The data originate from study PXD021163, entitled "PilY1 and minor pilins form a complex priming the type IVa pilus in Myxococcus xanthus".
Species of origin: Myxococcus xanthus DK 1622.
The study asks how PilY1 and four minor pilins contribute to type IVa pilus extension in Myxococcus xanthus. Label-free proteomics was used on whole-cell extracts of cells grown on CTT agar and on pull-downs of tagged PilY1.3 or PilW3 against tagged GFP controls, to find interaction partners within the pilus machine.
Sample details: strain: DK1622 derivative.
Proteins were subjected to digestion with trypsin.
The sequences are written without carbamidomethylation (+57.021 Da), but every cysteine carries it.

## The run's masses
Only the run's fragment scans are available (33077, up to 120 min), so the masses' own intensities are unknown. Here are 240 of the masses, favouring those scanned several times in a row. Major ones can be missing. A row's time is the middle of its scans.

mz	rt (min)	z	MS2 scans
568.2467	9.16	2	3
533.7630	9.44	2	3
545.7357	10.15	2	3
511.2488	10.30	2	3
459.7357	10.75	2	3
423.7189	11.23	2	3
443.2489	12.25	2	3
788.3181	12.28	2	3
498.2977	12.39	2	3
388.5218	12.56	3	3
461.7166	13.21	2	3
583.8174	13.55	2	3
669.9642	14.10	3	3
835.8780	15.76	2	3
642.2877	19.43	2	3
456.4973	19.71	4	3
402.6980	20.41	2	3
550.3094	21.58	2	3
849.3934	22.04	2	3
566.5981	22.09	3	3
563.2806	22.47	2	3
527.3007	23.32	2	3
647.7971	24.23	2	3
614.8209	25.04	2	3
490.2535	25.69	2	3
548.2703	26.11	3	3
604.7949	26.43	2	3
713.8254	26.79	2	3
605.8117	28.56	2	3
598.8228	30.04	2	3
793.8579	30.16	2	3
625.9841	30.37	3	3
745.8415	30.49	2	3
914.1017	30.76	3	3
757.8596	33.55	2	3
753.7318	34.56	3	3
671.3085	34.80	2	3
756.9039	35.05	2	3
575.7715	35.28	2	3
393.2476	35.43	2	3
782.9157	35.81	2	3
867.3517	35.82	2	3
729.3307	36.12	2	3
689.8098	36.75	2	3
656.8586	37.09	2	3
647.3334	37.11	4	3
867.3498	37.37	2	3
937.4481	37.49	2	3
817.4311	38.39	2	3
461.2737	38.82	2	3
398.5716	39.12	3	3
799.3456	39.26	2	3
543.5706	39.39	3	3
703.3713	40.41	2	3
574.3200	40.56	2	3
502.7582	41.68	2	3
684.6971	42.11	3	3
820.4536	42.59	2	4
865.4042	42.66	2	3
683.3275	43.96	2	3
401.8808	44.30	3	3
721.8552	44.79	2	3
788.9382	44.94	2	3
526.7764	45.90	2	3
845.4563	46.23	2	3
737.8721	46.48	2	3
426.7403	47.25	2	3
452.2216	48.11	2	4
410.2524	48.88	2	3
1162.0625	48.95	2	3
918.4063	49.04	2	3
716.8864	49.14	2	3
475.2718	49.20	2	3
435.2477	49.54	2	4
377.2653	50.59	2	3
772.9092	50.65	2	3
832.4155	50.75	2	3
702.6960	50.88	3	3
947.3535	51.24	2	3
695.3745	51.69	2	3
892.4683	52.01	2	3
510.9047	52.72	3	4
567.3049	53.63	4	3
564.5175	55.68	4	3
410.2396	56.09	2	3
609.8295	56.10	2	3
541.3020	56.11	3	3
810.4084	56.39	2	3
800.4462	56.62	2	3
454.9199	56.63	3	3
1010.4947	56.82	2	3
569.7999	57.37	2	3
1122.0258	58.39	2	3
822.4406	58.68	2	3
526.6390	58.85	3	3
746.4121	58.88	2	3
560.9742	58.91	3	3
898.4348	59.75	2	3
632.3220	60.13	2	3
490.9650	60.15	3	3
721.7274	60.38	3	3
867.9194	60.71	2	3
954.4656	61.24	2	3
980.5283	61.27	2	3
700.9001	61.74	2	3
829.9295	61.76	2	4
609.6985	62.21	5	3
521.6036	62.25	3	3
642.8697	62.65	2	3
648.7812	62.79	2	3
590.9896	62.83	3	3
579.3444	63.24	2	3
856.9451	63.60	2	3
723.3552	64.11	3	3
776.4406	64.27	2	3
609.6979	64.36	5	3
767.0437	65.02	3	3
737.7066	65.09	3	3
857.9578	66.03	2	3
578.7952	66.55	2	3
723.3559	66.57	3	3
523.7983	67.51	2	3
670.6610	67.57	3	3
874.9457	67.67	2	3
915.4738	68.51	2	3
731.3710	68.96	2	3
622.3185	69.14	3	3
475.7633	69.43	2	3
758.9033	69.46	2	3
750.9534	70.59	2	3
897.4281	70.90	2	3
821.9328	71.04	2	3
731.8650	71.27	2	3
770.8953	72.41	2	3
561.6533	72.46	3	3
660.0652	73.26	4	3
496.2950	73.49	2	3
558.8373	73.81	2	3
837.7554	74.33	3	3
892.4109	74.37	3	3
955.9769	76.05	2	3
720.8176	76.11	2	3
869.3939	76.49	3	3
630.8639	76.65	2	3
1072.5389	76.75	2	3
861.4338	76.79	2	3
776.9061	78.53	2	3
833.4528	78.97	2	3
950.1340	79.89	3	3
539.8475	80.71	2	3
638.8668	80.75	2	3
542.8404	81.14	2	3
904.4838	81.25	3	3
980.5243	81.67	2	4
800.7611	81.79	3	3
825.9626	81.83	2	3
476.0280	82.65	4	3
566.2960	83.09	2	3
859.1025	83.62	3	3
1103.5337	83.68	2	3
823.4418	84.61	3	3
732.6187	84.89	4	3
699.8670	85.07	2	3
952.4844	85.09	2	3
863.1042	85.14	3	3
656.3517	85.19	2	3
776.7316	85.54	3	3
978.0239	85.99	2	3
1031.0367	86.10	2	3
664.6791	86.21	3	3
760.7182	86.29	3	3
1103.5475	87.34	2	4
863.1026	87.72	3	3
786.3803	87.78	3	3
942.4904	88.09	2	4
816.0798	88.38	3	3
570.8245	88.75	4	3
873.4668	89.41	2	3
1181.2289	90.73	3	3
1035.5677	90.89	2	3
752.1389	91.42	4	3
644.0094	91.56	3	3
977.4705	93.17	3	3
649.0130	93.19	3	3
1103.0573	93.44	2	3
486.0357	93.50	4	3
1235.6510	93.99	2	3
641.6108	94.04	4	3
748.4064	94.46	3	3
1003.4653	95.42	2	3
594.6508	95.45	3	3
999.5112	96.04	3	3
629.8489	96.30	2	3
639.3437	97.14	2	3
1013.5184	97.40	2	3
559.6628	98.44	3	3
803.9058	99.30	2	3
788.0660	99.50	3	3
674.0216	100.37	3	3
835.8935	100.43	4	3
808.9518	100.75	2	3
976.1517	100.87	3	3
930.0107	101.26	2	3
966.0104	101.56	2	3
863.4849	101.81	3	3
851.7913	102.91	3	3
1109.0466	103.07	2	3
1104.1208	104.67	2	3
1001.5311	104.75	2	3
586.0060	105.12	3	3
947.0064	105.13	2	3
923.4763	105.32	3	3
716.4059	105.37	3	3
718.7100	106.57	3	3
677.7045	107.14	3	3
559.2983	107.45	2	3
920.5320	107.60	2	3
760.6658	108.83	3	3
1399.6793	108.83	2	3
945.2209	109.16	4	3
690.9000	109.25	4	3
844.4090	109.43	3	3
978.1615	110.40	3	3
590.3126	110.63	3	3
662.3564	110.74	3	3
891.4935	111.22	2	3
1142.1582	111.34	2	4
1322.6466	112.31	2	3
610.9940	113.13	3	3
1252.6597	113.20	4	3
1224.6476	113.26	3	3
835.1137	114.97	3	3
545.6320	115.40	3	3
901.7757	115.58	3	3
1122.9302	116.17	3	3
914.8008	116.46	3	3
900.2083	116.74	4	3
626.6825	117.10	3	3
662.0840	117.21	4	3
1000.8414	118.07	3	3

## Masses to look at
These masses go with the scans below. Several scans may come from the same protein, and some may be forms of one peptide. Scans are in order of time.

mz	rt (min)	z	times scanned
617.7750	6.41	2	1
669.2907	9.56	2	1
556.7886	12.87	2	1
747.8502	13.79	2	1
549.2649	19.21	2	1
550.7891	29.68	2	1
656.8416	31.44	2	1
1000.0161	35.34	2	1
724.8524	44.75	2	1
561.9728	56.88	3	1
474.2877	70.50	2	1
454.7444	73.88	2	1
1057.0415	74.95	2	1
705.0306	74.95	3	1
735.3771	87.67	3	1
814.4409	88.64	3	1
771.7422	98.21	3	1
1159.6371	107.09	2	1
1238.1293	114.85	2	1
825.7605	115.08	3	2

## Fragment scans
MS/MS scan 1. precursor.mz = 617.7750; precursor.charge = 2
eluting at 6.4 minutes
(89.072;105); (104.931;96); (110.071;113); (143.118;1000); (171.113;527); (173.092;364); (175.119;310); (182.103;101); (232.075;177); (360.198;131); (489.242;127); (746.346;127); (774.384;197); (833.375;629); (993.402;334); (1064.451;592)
Peptide call: AVACSQENAER (confidence 0.99)
Source protein: Methyltransferase (MXAN_4925, Q1D2P2)
Annotated peaks:
ion	m/z
a2	143.118
b2	171.113
y1	175.119
internal AC	232.075
y4	489.242
y6	746.346
y7	833.375
y8	993.402
y9	1064.451

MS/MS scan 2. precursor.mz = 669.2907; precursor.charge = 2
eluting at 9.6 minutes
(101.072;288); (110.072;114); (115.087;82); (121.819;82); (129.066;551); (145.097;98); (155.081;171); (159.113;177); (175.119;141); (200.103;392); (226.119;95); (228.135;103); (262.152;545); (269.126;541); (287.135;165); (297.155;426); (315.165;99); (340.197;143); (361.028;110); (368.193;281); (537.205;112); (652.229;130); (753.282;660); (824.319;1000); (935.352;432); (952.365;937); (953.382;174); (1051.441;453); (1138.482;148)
Peptide call: GAASVQATDCDSR (confidence 0.99)
Source protein: Methyltransferase (MXAN_4925, Q1D2P2)
Annotated peaks:
ion	m/z
a2	101.072
b2	129.066
y1	175.119
b3	200.103
internal VQ	228.135
y2	262.152
b4-H2O	269.126
b4	287.135
internal SVQ-H2O	297.155
internal SVQ	315.165
b5-H2O	368.193
y4	537.205
y5	652.229
y6	753.282
y7	824.319
y8-NH3	935.352
y8	952.365
y9	1051.441
y10	1138.482

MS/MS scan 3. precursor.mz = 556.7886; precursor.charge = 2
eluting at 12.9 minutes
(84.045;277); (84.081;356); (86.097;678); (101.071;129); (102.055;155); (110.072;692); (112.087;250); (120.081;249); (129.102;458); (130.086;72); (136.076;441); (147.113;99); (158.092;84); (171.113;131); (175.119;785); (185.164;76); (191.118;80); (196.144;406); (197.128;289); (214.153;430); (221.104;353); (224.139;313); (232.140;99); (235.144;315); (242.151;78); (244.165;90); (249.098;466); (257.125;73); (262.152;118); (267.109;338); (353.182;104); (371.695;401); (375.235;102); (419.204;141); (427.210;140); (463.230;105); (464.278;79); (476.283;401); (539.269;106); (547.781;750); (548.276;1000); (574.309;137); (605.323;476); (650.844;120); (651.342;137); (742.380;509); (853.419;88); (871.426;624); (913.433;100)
Peptide call: QLEHETLSR (confidence 0.99)
Source protein: Methyltransferase (MXAN_4925, Q1D2P2)
Annotated peaks:
ion	m/z
immonium E-H2O	84.045
immonium L/I	86.097
a1	101.071
immonium E	102.055
immonium H	110.072
immonium R-NH3	112.087
y1-NH3	158.092
y1	175.119
a2	214.153
b2-H2O	224.139
b2	242.151
internal EH-H2O	249.098
y2	262.152
internal EH	267.109
b3-H2O	353.182
y6^2	371.695
y3	375.235
y7-H2O^2	427.210
y4	476.283
precursor-H2O^2	547.781
precursor-NH3^2	548.276
y5	605.323
y6	742.380
y7-H2O	853.419
y7	871.426

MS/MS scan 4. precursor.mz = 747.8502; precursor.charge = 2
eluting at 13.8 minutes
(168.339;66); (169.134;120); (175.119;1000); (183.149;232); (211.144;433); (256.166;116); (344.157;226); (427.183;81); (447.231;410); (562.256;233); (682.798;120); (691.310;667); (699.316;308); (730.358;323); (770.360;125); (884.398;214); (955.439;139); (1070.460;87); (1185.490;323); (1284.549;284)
Peptide call: LPVDDANAHDGSQR (confidence 0.99)
Source protein: Lipoprotein (MXAN_2624, Q1D930)
Annotated peaks:
ion	m/z
y1	175.119
a2	183.149
b2	211.144
internal PVDD	427.183
y4	447.231
y5	562.256
y13-NH3^2	682.798
y13^2	691.310
y6	699.316
y7	770.360
y8	884.398
y9	955.439
y10	1070.460
y11	1185.490
y12	1284.549

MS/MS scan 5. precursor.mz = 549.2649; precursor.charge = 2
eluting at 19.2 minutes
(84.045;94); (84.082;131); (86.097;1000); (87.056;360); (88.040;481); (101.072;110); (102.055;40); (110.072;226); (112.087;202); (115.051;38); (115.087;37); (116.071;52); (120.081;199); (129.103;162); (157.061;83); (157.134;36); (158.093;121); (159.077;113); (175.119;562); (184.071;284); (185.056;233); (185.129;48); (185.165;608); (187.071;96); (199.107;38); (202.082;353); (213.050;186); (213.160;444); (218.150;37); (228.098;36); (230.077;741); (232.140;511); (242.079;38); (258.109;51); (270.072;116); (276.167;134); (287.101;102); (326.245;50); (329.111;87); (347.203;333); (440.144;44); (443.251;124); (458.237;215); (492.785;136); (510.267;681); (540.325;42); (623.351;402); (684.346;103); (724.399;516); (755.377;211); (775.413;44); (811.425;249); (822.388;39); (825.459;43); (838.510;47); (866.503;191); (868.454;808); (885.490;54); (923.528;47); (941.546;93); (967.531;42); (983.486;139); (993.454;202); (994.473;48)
Peptide call: NDGSTLYATR (confidence 0.99)
Source protein: Arginine--tRNA ligase (argS, Q1D785)
Annotated peaks:
ion	m/z
immonium L/I	86.097
a1	87.056
immonium D	88.040
immonium R-NH3	112.087
y1-NH3	158.093
y1	175.119
a2	202.082
b2-NH3	213.050
b2	230.077
b3-NH3	270.072
y2	276.167
b3	287.101
y3	347.203
y4	510.267
y5	623.351
y6	724.399
y7	811.425
y8	868.454
y9	983.486

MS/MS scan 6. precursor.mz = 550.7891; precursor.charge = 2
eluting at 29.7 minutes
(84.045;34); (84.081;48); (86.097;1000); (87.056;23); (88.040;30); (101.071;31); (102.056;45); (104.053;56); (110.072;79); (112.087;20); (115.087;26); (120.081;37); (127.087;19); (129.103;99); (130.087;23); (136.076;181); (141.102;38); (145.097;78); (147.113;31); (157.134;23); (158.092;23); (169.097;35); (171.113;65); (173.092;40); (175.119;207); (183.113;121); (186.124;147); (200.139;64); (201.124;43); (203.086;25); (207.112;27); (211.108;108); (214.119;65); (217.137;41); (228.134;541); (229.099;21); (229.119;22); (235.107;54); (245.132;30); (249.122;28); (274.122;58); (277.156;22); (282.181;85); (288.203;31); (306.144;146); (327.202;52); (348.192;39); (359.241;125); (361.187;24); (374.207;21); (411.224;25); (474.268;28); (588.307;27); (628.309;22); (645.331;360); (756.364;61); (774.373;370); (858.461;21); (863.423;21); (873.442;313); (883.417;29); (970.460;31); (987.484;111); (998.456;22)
Peptide call: INVEGNDALR (confidence 0.99)
Source protein: Arginine--tRNA ligase (argS, Q1D785)
Annotated peaks:
ion	m/z
immonium E-H2O	84.045
immonium L/I	86.097
immonium N	87.056
immonium D	88.040
immonium E	102.056
immonium R-NH3	112.087
y1-NH3	158.092
y1	175.119
internal NV-CO	186.124
a2	200.139
internal VE-CO	201.124
b2-NH3	211.108
internal NV	214.119
b2	228.134
internal VE	229.119
y2	288.203
b3	327.202
y3	359.241
y4	474.268
y5	588.307
y6-NH3	628.309
y6	645.331
y7-H2O	756.364
y7	774.373
y8	873.442
y9-NH3	970.460
y9	987.484

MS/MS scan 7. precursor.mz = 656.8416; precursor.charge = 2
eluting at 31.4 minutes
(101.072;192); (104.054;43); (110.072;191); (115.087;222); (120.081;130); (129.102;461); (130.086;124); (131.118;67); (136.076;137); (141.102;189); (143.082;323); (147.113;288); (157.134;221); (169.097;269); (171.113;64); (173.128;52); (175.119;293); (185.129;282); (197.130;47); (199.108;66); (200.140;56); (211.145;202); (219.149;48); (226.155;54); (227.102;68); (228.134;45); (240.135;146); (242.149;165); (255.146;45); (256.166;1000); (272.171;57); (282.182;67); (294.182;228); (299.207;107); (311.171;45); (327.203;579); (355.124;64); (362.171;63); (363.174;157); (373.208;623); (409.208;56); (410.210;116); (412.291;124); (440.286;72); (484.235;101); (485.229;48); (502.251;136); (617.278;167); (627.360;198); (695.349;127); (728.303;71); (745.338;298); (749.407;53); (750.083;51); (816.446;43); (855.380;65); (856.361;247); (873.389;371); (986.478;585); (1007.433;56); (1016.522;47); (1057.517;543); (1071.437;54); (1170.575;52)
Peptide call: AALALQQDEPEK (confidence 0.99)
Source protein: Uncharacterized protein (MXAN_5507, Q1D123)
Annotated peaks:
ion	m/z
immonium Q	101.072
a2	115.087
y1-H2O	129.102
y1-NH3	130.086
b2	143.082
y1	147.113
internal AL-CO	157.134
internal AL	185.129
internal EP-CO	199.108
internal EP	227.102
internal LQ	242.149
b3	256.166
a4	299.207
b4	327.203
y3	373.208
a5	412.291
b5	440.286
y4-H2O	484.235
y4-NH3	485.229
y4	502.251
y5	617.278
y6-NH3	728.303
y6	745.338
y7-H2O	855.380
y7-NH3	856.361
y7	873.389
y8	986.478
y9	1057.517

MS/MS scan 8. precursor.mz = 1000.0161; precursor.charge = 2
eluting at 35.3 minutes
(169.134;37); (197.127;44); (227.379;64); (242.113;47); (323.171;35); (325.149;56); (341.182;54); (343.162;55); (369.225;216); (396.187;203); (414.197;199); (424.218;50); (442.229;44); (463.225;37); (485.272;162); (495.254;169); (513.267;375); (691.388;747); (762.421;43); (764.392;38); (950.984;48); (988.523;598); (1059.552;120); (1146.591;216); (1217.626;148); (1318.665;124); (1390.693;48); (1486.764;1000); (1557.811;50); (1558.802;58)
Peptide call: VPSGTAPATASAPAEPPGAPPR (confidence 0.99)
Source protein: Uncharacterized protein (MXAN_1353, Q1DCL3)
Annotated peaks:
ion	m/z
a2	169.134
b2	197.127
internal PSG	242.113
b4-H2O	323.171
b4	341.182
internal PSGT	343.162
y3	369.225
internal PSGTA	414.197
b5-H2O	424.218
b5	442.229
a6	485.272
b6-H2O	495.254
b6	513.267
y7	691.388
b9-H2O	764.392
y10	988.523
y11	1059.552
y12	1146.591
y13	1217.626
y14	1318.665
y16	1486.764
y17	1557.811
y17 M+1	1558.802

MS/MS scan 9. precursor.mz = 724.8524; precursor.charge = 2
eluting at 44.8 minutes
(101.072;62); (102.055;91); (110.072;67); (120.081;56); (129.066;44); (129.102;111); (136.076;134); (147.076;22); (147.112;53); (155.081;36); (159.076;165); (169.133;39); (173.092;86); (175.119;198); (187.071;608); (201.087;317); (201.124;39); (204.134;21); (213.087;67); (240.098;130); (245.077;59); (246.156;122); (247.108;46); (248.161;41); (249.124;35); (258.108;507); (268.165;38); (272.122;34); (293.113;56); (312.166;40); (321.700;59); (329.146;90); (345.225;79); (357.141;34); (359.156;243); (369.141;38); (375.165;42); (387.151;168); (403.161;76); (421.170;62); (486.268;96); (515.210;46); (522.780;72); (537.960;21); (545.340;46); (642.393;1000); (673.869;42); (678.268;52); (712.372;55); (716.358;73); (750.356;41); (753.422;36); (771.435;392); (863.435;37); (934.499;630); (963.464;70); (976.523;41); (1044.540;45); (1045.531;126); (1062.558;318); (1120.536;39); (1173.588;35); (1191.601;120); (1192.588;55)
Peptide call: DAAEQYEPSLVAR (confidence 0.99)
Source protein: Arginine--tRNA ligase (argS, Q1D785)
Annotated peaks:
ion	m/z
immonium Q	101.072
immonium E	102.055
immonium Y	136.076
a2	159.076
internal AE-CO	173.092
y1	175.119
b2	187.071
internal AE	201.087
internal SL	201.124
b3-H2O	240.098
y2	246.156
b3	258.108
internal AAE	272.122
internal YE	293.113
y6^2	321.700
internal AEQ	329.146
y3	345.225
a4	359.156
b4-H2O	369.141
b4	387.151
internal EQY-H2O	403.161
internal EQY	421.170
b5	515.210
y9-H2O^2	522.780
y5	545.340
y6	642.393
b6	678.268
y7-H2O	753.422
y7	771.435
y8	934.499
y9-H2O	1044.540
y9-NH3	1045.531
y9	1062.558
y10-H2O	1173.588
y10	1191.601

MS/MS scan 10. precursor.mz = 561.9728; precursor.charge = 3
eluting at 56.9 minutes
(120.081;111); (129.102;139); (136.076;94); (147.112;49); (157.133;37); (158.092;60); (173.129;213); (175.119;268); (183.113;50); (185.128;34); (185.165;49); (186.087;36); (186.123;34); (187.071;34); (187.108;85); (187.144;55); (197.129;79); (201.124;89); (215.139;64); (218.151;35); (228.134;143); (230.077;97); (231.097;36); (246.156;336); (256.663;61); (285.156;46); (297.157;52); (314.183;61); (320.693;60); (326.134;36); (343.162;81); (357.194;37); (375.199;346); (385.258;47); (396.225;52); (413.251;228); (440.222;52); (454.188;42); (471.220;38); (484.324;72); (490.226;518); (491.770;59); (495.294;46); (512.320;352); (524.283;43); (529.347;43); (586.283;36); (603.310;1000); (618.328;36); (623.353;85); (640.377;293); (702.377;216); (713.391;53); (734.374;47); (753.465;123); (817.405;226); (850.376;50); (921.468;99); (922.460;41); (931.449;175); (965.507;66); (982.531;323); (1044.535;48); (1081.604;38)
Peptide call: KGQVVQLNDVLDEAR (confidence 0.99)
Source protein: Arginine--tRNA ligase (argS, Q1D785)
Annotated peaks:
ion	m/z
y1-NH3	158.092
y1	175.119
internal GQ	186.087
b2	186.123
internal QV	228.134
internal ND	230.077
y2	246.156
b5^2	256.663
internal GQV	285.156
b3-NH3	297.157
b3	314.183
b6^2	320.693
internal LND	343.162
y3	375.199
a4	385.258
b4-NH3	396.225
b4	413.251
internal QLND	471.220
a5	484.324
y4	490.226
b9^2	491.770
b5-NH3	495.294
b5	512.320
y5-NH3	586.283
y5	603.310
b6-NH3	623.353
b6	640.377
y6	702.377
b7	753.465
y7	817.405
y8	931.449
b9-NH3	965.507
b9	982.531
y9	1044.535
b10	1081.604

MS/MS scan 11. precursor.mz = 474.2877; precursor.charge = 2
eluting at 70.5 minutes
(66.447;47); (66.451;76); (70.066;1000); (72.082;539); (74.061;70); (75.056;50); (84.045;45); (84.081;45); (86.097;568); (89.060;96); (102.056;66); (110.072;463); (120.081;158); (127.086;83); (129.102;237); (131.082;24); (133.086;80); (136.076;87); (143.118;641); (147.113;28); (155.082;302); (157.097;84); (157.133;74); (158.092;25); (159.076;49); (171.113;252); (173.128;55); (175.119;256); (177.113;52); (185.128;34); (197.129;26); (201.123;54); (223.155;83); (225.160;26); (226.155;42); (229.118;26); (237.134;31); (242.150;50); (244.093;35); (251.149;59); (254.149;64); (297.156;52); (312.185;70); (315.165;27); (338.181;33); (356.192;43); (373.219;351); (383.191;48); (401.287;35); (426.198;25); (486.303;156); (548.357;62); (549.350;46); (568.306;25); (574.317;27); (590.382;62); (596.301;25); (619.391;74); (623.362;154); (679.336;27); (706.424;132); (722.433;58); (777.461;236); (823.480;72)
Peptide call: GIASAFLLR (confidence 0.99)
Source protein: Uncharacterized protein (MXAN_5507, Q1D123)
Annotated peaks:
ion	m/z
immonium L/I	86.097
immonium F	120.081
a2	143.118
y1-NH3	158.092
b2	171.113
y1	175.119
b3	242.150
y3	401.287
y4	548.357
y5	619.391
y6	706.424
y7	777.461

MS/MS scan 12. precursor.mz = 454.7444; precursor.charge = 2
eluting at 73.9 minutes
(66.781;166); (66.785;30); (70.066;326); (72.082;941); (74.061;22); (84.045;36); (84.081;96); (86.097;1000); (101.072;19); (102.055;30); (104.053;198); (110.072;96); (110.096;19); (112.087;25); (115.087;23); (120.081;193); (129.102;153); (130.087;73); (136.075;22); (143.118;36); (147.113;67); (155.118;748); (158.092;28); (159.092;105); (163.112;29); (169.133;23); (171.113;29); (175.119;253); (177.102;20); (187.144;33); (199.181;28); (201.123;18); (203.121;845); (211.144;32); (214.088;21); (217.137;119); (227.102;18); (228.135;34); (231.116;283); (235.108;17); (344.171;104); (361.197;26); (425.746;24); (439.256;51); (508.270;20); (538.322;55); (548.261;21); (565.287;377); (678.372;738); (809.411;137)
Peptide call: VMLGFWR (confidence 0.99)
Source protein: Lipoprotein (MXAN_2624, Q1D930)
Annotated peaks:
ion	m/z
immonium V	72.082
immonium L/I	86.097
immonium M	104.053
immonium R-NH3	112.087
immonium F	120.081
internal LG-CO	143.118
y1-NH3	158.092
immonium W	159.092
internal LG	171.113
y1	175.119
a2	203.121
b2	231.116
y2-NH3	344.171
y2	361.197
y3	508.270
y4-NH3	548.261
y4	565.287
y5	678.372
y6	809.411

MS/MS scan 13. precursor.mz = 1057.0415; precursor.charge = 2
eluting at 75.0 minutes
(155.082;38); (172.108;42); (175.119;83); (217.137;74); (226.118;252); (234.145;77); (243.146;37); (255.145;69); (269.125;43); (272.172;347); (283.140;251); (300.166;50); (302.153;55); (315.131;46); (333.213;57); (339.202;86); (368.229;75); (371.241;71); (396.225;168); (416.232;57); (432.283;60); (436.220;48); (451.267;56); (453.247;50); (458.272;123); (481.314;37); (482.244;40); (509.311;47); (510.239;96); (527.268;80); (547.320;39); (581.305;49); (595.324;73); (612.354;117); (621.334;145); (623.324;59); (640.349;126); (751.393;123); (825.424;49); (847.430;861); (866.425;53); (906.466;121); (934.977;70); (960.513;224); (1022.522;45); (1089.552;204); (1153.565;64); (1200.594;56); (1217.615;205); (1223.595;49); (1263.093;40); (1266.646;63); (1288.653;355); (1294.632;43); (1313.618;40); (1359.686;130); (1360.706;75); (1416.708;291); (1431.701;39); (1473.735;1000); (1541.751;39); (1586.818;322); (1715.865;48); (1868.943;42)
Peptide call: MLGPQLGGAAQELPEYSVPR (confidence 0.99)
Source protein: Lipoprotein (MXAN_2624, Q1D930)
Annotated peaks:
ion	m/z
internal GP	155.082
y1	175.119
a2	217.137
internal PQ	226.118
y2-NH3	255.145
y2	272.172
internal GPQ	283.140
b3	302.153
internal PQL	339.202
y3	371.241
internal LGPQ	396.225
internal PQLGG	453.247
y4	458.272
b5-NH3	510.239
b5	527.268
a6	612.354
y5	621.334
b6-NH3	623.324
b6	640.349
b9	825.424
y7	847.430
y17^2	906.466
y18^2	934.977
y8	960.513
y9	1089.552
b12	1153.565
y10-NH3	1200.594
y10	1217.615
b13	1266.646
y11	1288.653
y12	1359.686
y13	1416.708
y14	1473.735
y15	1586.818
y18	1868.943

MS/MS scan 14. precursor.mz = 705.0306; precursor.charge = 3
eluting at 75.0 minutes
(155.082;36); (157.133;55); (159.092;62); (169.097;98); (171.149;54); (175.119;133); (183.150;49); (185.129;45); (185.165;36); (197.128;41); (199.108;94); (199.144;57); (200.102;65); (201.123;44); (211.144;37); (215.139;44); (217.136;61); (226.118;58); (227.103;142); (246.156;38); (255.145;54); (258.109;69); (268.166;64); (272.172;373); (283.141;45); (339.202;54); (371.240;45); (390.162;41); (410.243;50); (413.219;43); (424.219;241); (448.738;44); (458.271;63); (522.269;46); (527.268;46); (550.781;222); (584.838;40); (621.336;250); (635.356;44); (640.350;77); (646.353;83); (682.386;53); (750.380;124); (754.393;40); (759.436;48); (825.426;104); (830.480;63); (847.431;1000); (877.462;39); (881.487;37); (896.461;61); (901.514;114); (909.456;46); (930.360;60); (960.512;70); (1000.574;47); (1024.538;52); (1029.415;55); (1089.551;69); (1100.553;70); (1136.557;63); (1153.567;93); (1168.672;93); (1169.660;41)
The same neutral mass as scan 13, in a different charge state and at about the same time. Shared peaks include that scan's y1, y2, y3, y4, y5, y7, y8 and y9.
Peptide call: MLGPQLGGAAQELPEYSVPR (confidence 0.99)
Source protein: Lipoprotein (MXAN_2624, Q1D930)
Annotated peaks:
ion	m/z
internal GP	155.082
y1	175.119
internal LP-CO	183.150
internal VP	197.128
internal PE-CO	199.108
internal AQ	200.102
internal LP	211.144
a2	217.136
internal PQ	226.118
internal PE	227.103
y2-NH3	255.145
internal QE	258.109
internal LGP	268.166
y2	272.172
internal GPQ	283.141
internal PQL	339.202
y3	371.240
y7^2	424.219
y4	458.271
b5	527.268
y5	621.336
b6	640.350
y6	750.380
b8	754.393
b9	825.426
y7	847.431
b10	896.461
y8	960.512
y9	1089.551
b12	1153.567

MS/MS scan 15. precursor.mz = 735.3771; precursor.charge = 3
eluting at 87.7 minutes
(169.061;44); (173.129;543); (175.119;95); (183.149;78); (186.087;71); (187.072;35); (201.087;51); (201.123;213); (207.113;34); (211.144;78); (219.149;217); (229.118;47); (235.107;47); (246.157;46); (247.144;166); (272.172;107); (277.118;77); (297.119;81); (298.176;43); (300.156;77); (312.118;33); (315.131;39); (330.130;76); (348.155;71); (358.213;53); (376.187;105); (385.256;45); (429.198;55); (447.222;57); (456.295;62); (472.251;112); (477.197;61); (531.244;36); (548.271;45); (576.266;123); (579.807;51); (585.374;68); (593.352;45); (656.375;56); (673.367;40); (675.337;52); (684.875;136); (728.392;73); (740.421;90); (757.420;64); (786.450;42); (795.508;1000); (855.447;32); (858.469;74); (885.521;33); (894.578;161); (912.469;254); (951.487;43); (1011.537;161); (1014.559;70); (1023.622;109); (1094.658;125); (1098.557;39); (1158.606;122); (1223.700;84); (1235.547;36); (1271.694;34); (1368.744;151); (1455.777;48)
Peptide call: TVEGQSFSPLFVGDFHALPR (confidence 0.99)
Source protein: Lipoprotein (MXAN_2624, Q1D930)
Annotated peaks:
ion	m/z
a2	173.129
y1	175.119
b2	201.123
y2	272.172
internal EGQ-H2O	297.119
internal SPL	298.176
internal EGQ	315.131
internal PLF	358.213
y3	385.256
y4	456.295
y10^2	579.807
y5	593.352
y12^2	684.875
y13^2	728.392
y6	740.421
y7	855.447
y8	912.469
y9	1011.537
y10	1158.606
y11	1271.694
y12	1368.744
y13	1455.777
Likely interfering peptide: VFEAEVPLPTVLR, 2+, precursor 735.42. Ions: b2 247.144, b3 376.187, b4 447.222, b5 576.266, y5 585.374, b6 675.337, y7 795.508, y8 894.578, y9 1023.622, y10 1094.658, y11 1223.700

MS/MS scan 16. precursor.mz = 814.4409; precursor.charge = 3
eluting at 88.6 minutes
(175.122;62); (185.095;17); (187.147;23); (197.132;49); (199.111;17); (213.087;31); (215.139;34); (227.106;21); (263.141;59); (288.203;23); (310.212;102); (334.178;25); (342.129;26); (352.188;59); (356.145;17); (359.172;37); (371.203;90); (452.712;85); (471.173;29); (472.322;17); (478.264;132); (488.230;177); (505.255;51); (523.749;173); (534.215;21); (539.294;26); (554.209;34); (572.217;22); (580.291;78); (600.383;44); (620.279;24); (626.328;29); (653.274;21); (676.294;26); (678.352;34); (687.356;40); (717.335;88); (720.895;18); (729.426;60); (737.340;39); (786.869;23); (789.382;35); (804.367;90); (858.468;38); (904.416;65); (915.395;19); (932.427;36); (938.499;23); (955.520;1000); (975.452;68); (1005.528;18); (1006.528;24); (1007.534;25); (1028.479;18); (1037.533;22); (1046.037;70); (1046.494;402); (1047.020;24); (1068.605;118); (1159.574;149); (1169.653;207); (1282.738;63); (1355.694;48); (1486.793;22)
Peptide call: KGGGAPASYDAALLTLPEEQALLR (confidence 0.99)
Source protein: Arginine--tRNA ligase (argS, Q1D785)
Annotated peaks:
ion	m/z
internal LT	215.139
y2	288.203
internal PEE	356.145
b5	371.203
b10^2	452.712
y4	472.322
y8^2	478.264
b11^2	488.230
b12^2	523.749
internal PASYD	534.215
b7	539.294
b13^2	580.291
y5	600.383
b8	626.328
b15-H2O^2	678.352
b15^2	687.356
y6	729.426
b9	789.382
y7	858.468
b10	904.416
y8-NH3	938.499
y8	955.520
b11	975.452
b12-H2O	1028.479
b12	1046.494
y9	1068.605
b13	1159.574
y10	1169.653
y11	1282.738
b15-H2O	1355.694
b16	1486.793

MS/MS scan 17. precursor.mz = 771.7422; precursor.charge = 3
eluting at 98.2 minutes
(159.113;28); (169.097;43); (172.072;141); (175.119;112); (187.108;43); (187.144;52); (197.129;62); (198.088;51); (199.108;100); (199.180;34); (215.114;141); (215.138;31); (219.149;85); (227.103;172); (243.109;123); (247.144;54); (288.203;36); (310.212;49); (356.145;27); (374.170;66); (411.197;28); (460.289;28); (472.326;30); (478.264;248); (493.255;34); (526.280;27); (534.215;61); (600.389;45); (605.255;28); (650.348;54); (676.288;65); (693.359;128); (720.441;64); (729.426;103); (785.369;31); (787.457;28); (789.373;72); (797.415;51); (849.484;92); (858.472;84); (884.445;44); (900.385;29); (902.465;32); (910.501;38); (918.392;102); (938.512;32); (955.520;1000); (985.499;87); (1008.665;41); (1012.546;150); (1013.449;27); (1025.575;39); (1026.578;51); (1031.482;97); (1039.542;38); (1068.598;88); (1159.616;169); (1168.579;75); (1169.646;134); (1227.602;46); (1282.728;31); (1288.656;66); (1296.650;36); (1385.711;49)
Compared with scan 16, the neutral mass is about 128.10 Da lighter. The peaks in common include scan 16's y5, y6, y7, y8, y8^2, y9, y10 and y11. Shifted by that mass: scan 16's b5 to 243.109 (b4 here), b7 to 411.197 (b6 here), b12 to 918.392 (b11 here), b13 to 1031.482 (b12 here).
Peptide call: GGGAPASYDAALLTLPEEQALLR (confidence 0.99)
Source protein: Arginine--tRNA ligase (argS, Q1D785)
Annotated peaks:
ion	m/z
internal AP	169.097
b3	172.072
y1	175.119
internal LT-CO	187.144
internal LT-H2O	197.129
internal PE-CO	199.108
a4	215.114
internal LT	215.138
internal PE	227.103
b4	243.109
y2	288.203
internal PEE	356.145
b6	411.197
y4	472.326
y8^2	478.264
y5	600.389
internal PASYDA	605.255
y6	729.426
y7	858.472
b11-H2O	900.385
b11	918.392
y8-NH3	938.512
y8	955.520
b12-H2O	1013.449
b12	1031.482
y9	1068.598
y10	1169.646
b14-H2O	1227.602
y11	1282.728

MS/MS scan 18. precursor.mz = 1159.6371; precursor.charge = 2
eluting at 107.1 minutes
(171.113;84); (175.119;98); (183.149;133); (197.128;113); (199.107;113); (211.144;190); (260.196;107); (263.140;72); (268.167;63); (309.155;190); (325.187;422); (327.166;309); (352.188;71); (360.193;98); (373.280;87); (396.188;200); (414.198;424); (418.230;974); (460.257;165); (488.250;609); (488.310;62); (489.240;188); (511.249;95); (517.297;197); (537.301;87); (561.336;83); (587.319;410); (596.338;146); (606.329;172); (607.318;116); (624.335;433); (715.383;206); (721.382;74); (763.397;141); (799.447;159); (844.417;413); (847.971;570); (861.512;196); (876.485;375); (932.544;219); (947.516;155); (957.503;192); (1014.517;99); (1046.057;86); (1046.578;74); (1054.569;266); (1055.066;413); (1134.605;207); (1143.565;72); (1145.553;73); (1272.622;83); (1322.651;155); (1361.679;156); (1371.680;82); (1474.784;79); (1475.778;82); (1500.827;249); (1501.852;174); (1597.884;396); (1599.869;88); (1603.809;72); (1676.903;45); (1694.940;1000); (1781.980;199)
Peptide call: PLPTQSPPPGLVSDAPLYDLLK (confidence 0.90)
Annotated peaks:
ion	m/z
a2	183.149
b2	211.144
y2	260.196
internal PGL	268.167
internal PTQ-H2O	309.155
internal PTQ	327.166
y3	373.280
internal PTQS	414.198
y4	488.310
internal PTQSP	511.249
b5	537.301
internal PPPGLV	561.336
a6	596.338
b6-H2O	606.329
b6-NH3	607.318
b6	624.335
b7	721.382
y15^2	799.447
y16^2	847.971
y7	861.512
y8	932.544
y20-NH3^2	1046.057
y20^2	1054.569
y20^2 M+1	1055.066
y10	1134.605
y14	1500.827
y15	1597.884
y16-H2O	1676.903
y16	1694.940
y17	1781.980

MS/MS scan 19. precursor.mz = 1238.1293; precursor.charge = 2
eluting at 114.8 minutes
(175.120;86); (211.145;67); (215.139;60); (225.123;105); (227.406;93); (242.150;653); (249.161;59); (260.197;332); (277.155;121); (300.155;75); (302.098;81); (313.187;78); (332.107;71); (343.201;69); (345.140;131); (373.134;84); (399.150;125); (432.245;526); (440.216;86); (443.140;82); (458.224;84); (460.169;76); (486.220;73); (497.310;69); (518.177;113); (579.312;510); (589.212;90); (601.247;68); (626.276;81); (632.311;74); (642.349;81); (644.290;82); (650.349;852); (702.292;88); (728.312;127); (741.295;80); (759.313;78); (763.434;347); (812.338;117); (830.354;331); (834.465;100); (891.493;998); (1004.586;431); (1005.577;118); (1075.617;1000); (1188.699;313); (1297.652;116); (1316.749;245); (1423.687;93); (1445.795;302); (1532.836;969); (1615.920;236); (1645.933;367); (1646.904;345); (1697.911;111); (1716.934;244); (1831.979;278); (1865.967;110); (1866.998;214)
Peptide call: IQTDDADALSEQIALGAIAFGDLK (confidence 0.99)
Source protein: Arginine--tRNA ligase (argS, Q1D785)
Annotated peaks:
ion	m/z
b2-NH3	225.123
b2	242.150
y2	260.197
internal DAL	300.155
internal DDA	302.098
internal QIA	313.187
internal TDD	332.107
b3	343.201
internal QTD	345.140
internal DADA	373.134
y4	432.245
b4-H2O	440.216
b4	458.224
internal QTDD	460.169
y5	579.312
b6-H2O	626.276
b6	644.290
y6	650.349
b7-H2O	741.295
b7	759.313
y7	763.434
b8-H2O	812.338
b8	830.354
y8	834.465
y9	891.493
y10	1004.586
y11	1075.617
y12	1188.699
y13	1316.749
y14	1445.795
y15	1532.836
y16	1645.933
y17	1716.934
y18	1831.979

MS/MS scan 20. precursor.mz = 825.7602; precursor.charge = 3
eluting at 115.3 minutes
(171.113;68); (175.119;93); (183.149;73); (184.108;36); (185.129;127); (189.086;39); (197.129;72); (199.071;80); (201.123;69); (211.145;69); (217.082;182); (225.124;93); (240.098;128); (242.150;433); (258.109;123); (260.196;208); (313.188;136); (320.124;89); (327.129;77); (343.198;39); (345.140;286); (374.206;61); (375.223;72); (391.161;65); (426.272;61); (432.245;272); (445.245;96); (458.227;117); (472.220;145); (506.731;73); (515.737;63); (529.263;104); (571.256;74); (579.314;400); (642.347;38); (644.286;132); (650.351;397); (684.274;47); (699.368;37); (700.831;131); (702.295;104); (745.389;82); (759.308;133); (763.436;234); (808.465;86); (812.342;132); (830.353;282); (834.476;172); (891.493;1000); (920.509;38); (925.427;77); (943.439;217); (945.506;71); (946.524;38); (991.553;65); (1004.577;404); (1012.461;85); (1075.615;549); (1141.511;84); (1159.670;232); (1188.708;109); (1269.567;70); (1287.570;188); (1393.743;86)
The same neutral mass as scan 19, in a different charge state and at about the same time. The peaks in common include scan 19's y5, y6, y7, y8, y9, y10, y11 and y12.
Peptide call: IQTDDADALSEQIALGAIAFGDLK (confidence 0.99)
Source protein: Arginine--tRNA ligase (argS, Q1D785)
Annotated peaks:
ion	m/z
internal LG	171.113
internal AL	185.129
internal TD-CO	189.086
internal TD-H2O	199.071
internal LS	201.123
internal TD	217.082
b2-NH3	225.124
internal EQ-H2O	240.098
b2	242.150
internal EQ	258.109
y2	260.196
internal QIA	313.188
internal FGD	320.124
internal QTD-H2O	327.129
b3	343.198
internal QTD	345.140
y3	375.223
internal AFGD	391.161
internal QIAL	426.272
y4	432.245
b4	458.227
y5	579.314
b6	644.286
y6	650.351
y7	763.436
b8-H2O	812.342
b8	830.353
y8	834.476
y9	891.493
b9-H2O	925.427
b9	943.439
y10	1004.577
b10-H2O	1012.461
y11	1075.615
b11-H2O	1141.511
y12	1188.708
b12-H2O	1269.567
b12	1287.570

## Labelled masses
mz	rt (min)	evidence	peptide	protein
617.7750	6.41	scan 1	AVACSQENAER	Methyltransferase (Q1D2P2)
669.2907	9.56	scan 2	GAASVQATDCDSR	Methyltransferase (Q1D2P2)
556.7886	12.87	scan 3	QLEHETLSR	Methyltransferase (Q1D2P2)
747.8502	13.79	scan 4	LPVDDANAHDGSQR	Lipoprotein (Q1D930)
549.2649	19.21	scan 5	NDGSTLYATR	argS
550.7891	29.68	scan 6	INVEGNDALR	argS
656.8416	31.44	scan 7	AALALQQDEPEK	Uncharacterized protein (Q1D123)
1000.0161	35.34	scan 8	VPSGTAPATASAPAEPPGAPPR	Uncharacterized protein (Q1DCL3)
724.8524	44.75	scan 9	DAAEQYEPSLVAR	argS
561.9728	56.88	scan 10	KGQVVQLNDVLDEAR	argS
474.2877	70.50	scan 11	GIASAFLLR	Uncharacterized protein (Q1D123)
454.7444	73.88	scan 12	VMLGFWR	Lipoprotein (Q1D930)
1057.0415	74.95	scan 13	MLGPQLGGAAQELPEYSVPR	Lipoprotein (Q1D930)
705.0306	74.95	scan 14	MLGPQLGGAAQELPEYSVPR	Lipoprotein (Q1D930)
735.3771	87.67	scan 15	TVEGQSFSPLFVGDFHALPR	Lipoprotein (Q1D930)
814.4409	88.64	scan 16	KGGGAPASYDAALLTLPEEQALLR	argS
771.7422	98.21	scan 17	GGGAPASYDAALLTLPEEQALLR	argS
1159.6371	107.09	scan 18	PLPTQSPPPGLVSDAPLYDLLK	-
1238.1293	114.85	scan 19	IQTDDADALSEQIALGAIAFGDLK	argS
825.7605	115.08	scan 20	IQTDDADALSEQIALGAIAFGDLK	argS

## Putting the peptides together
- Scans 1, 2 and 3: 3 peptides of Methyltransferase (MXAN_4925, Q1D2P2). These scans cover residues 106-114 and 226-249 of its 385 residues.
- Scans 4, 12, 13, 14 and 15: 4 peptides of Lipoprotein (MXAN_2624, Q1D930). These scans cover residues 151-157, 162-195 and 374-393 of its 400 residues.
- Scans 5, 6, 9, 10, 16, 17, 19 and 20: 7 peptides of Arginine--tRNA ligase (argS, Q1D785). These scans cover residues 303-312, 374-388, 404-427, 465-488, 499-511 and 535-544 of its 573 residues.
- Scans 7 and 11: 2 peptides of Uncharacterized protein (MXAN_5507, Q1D123). These scans cover residues 156-164 and 188-199 of its 975 residues.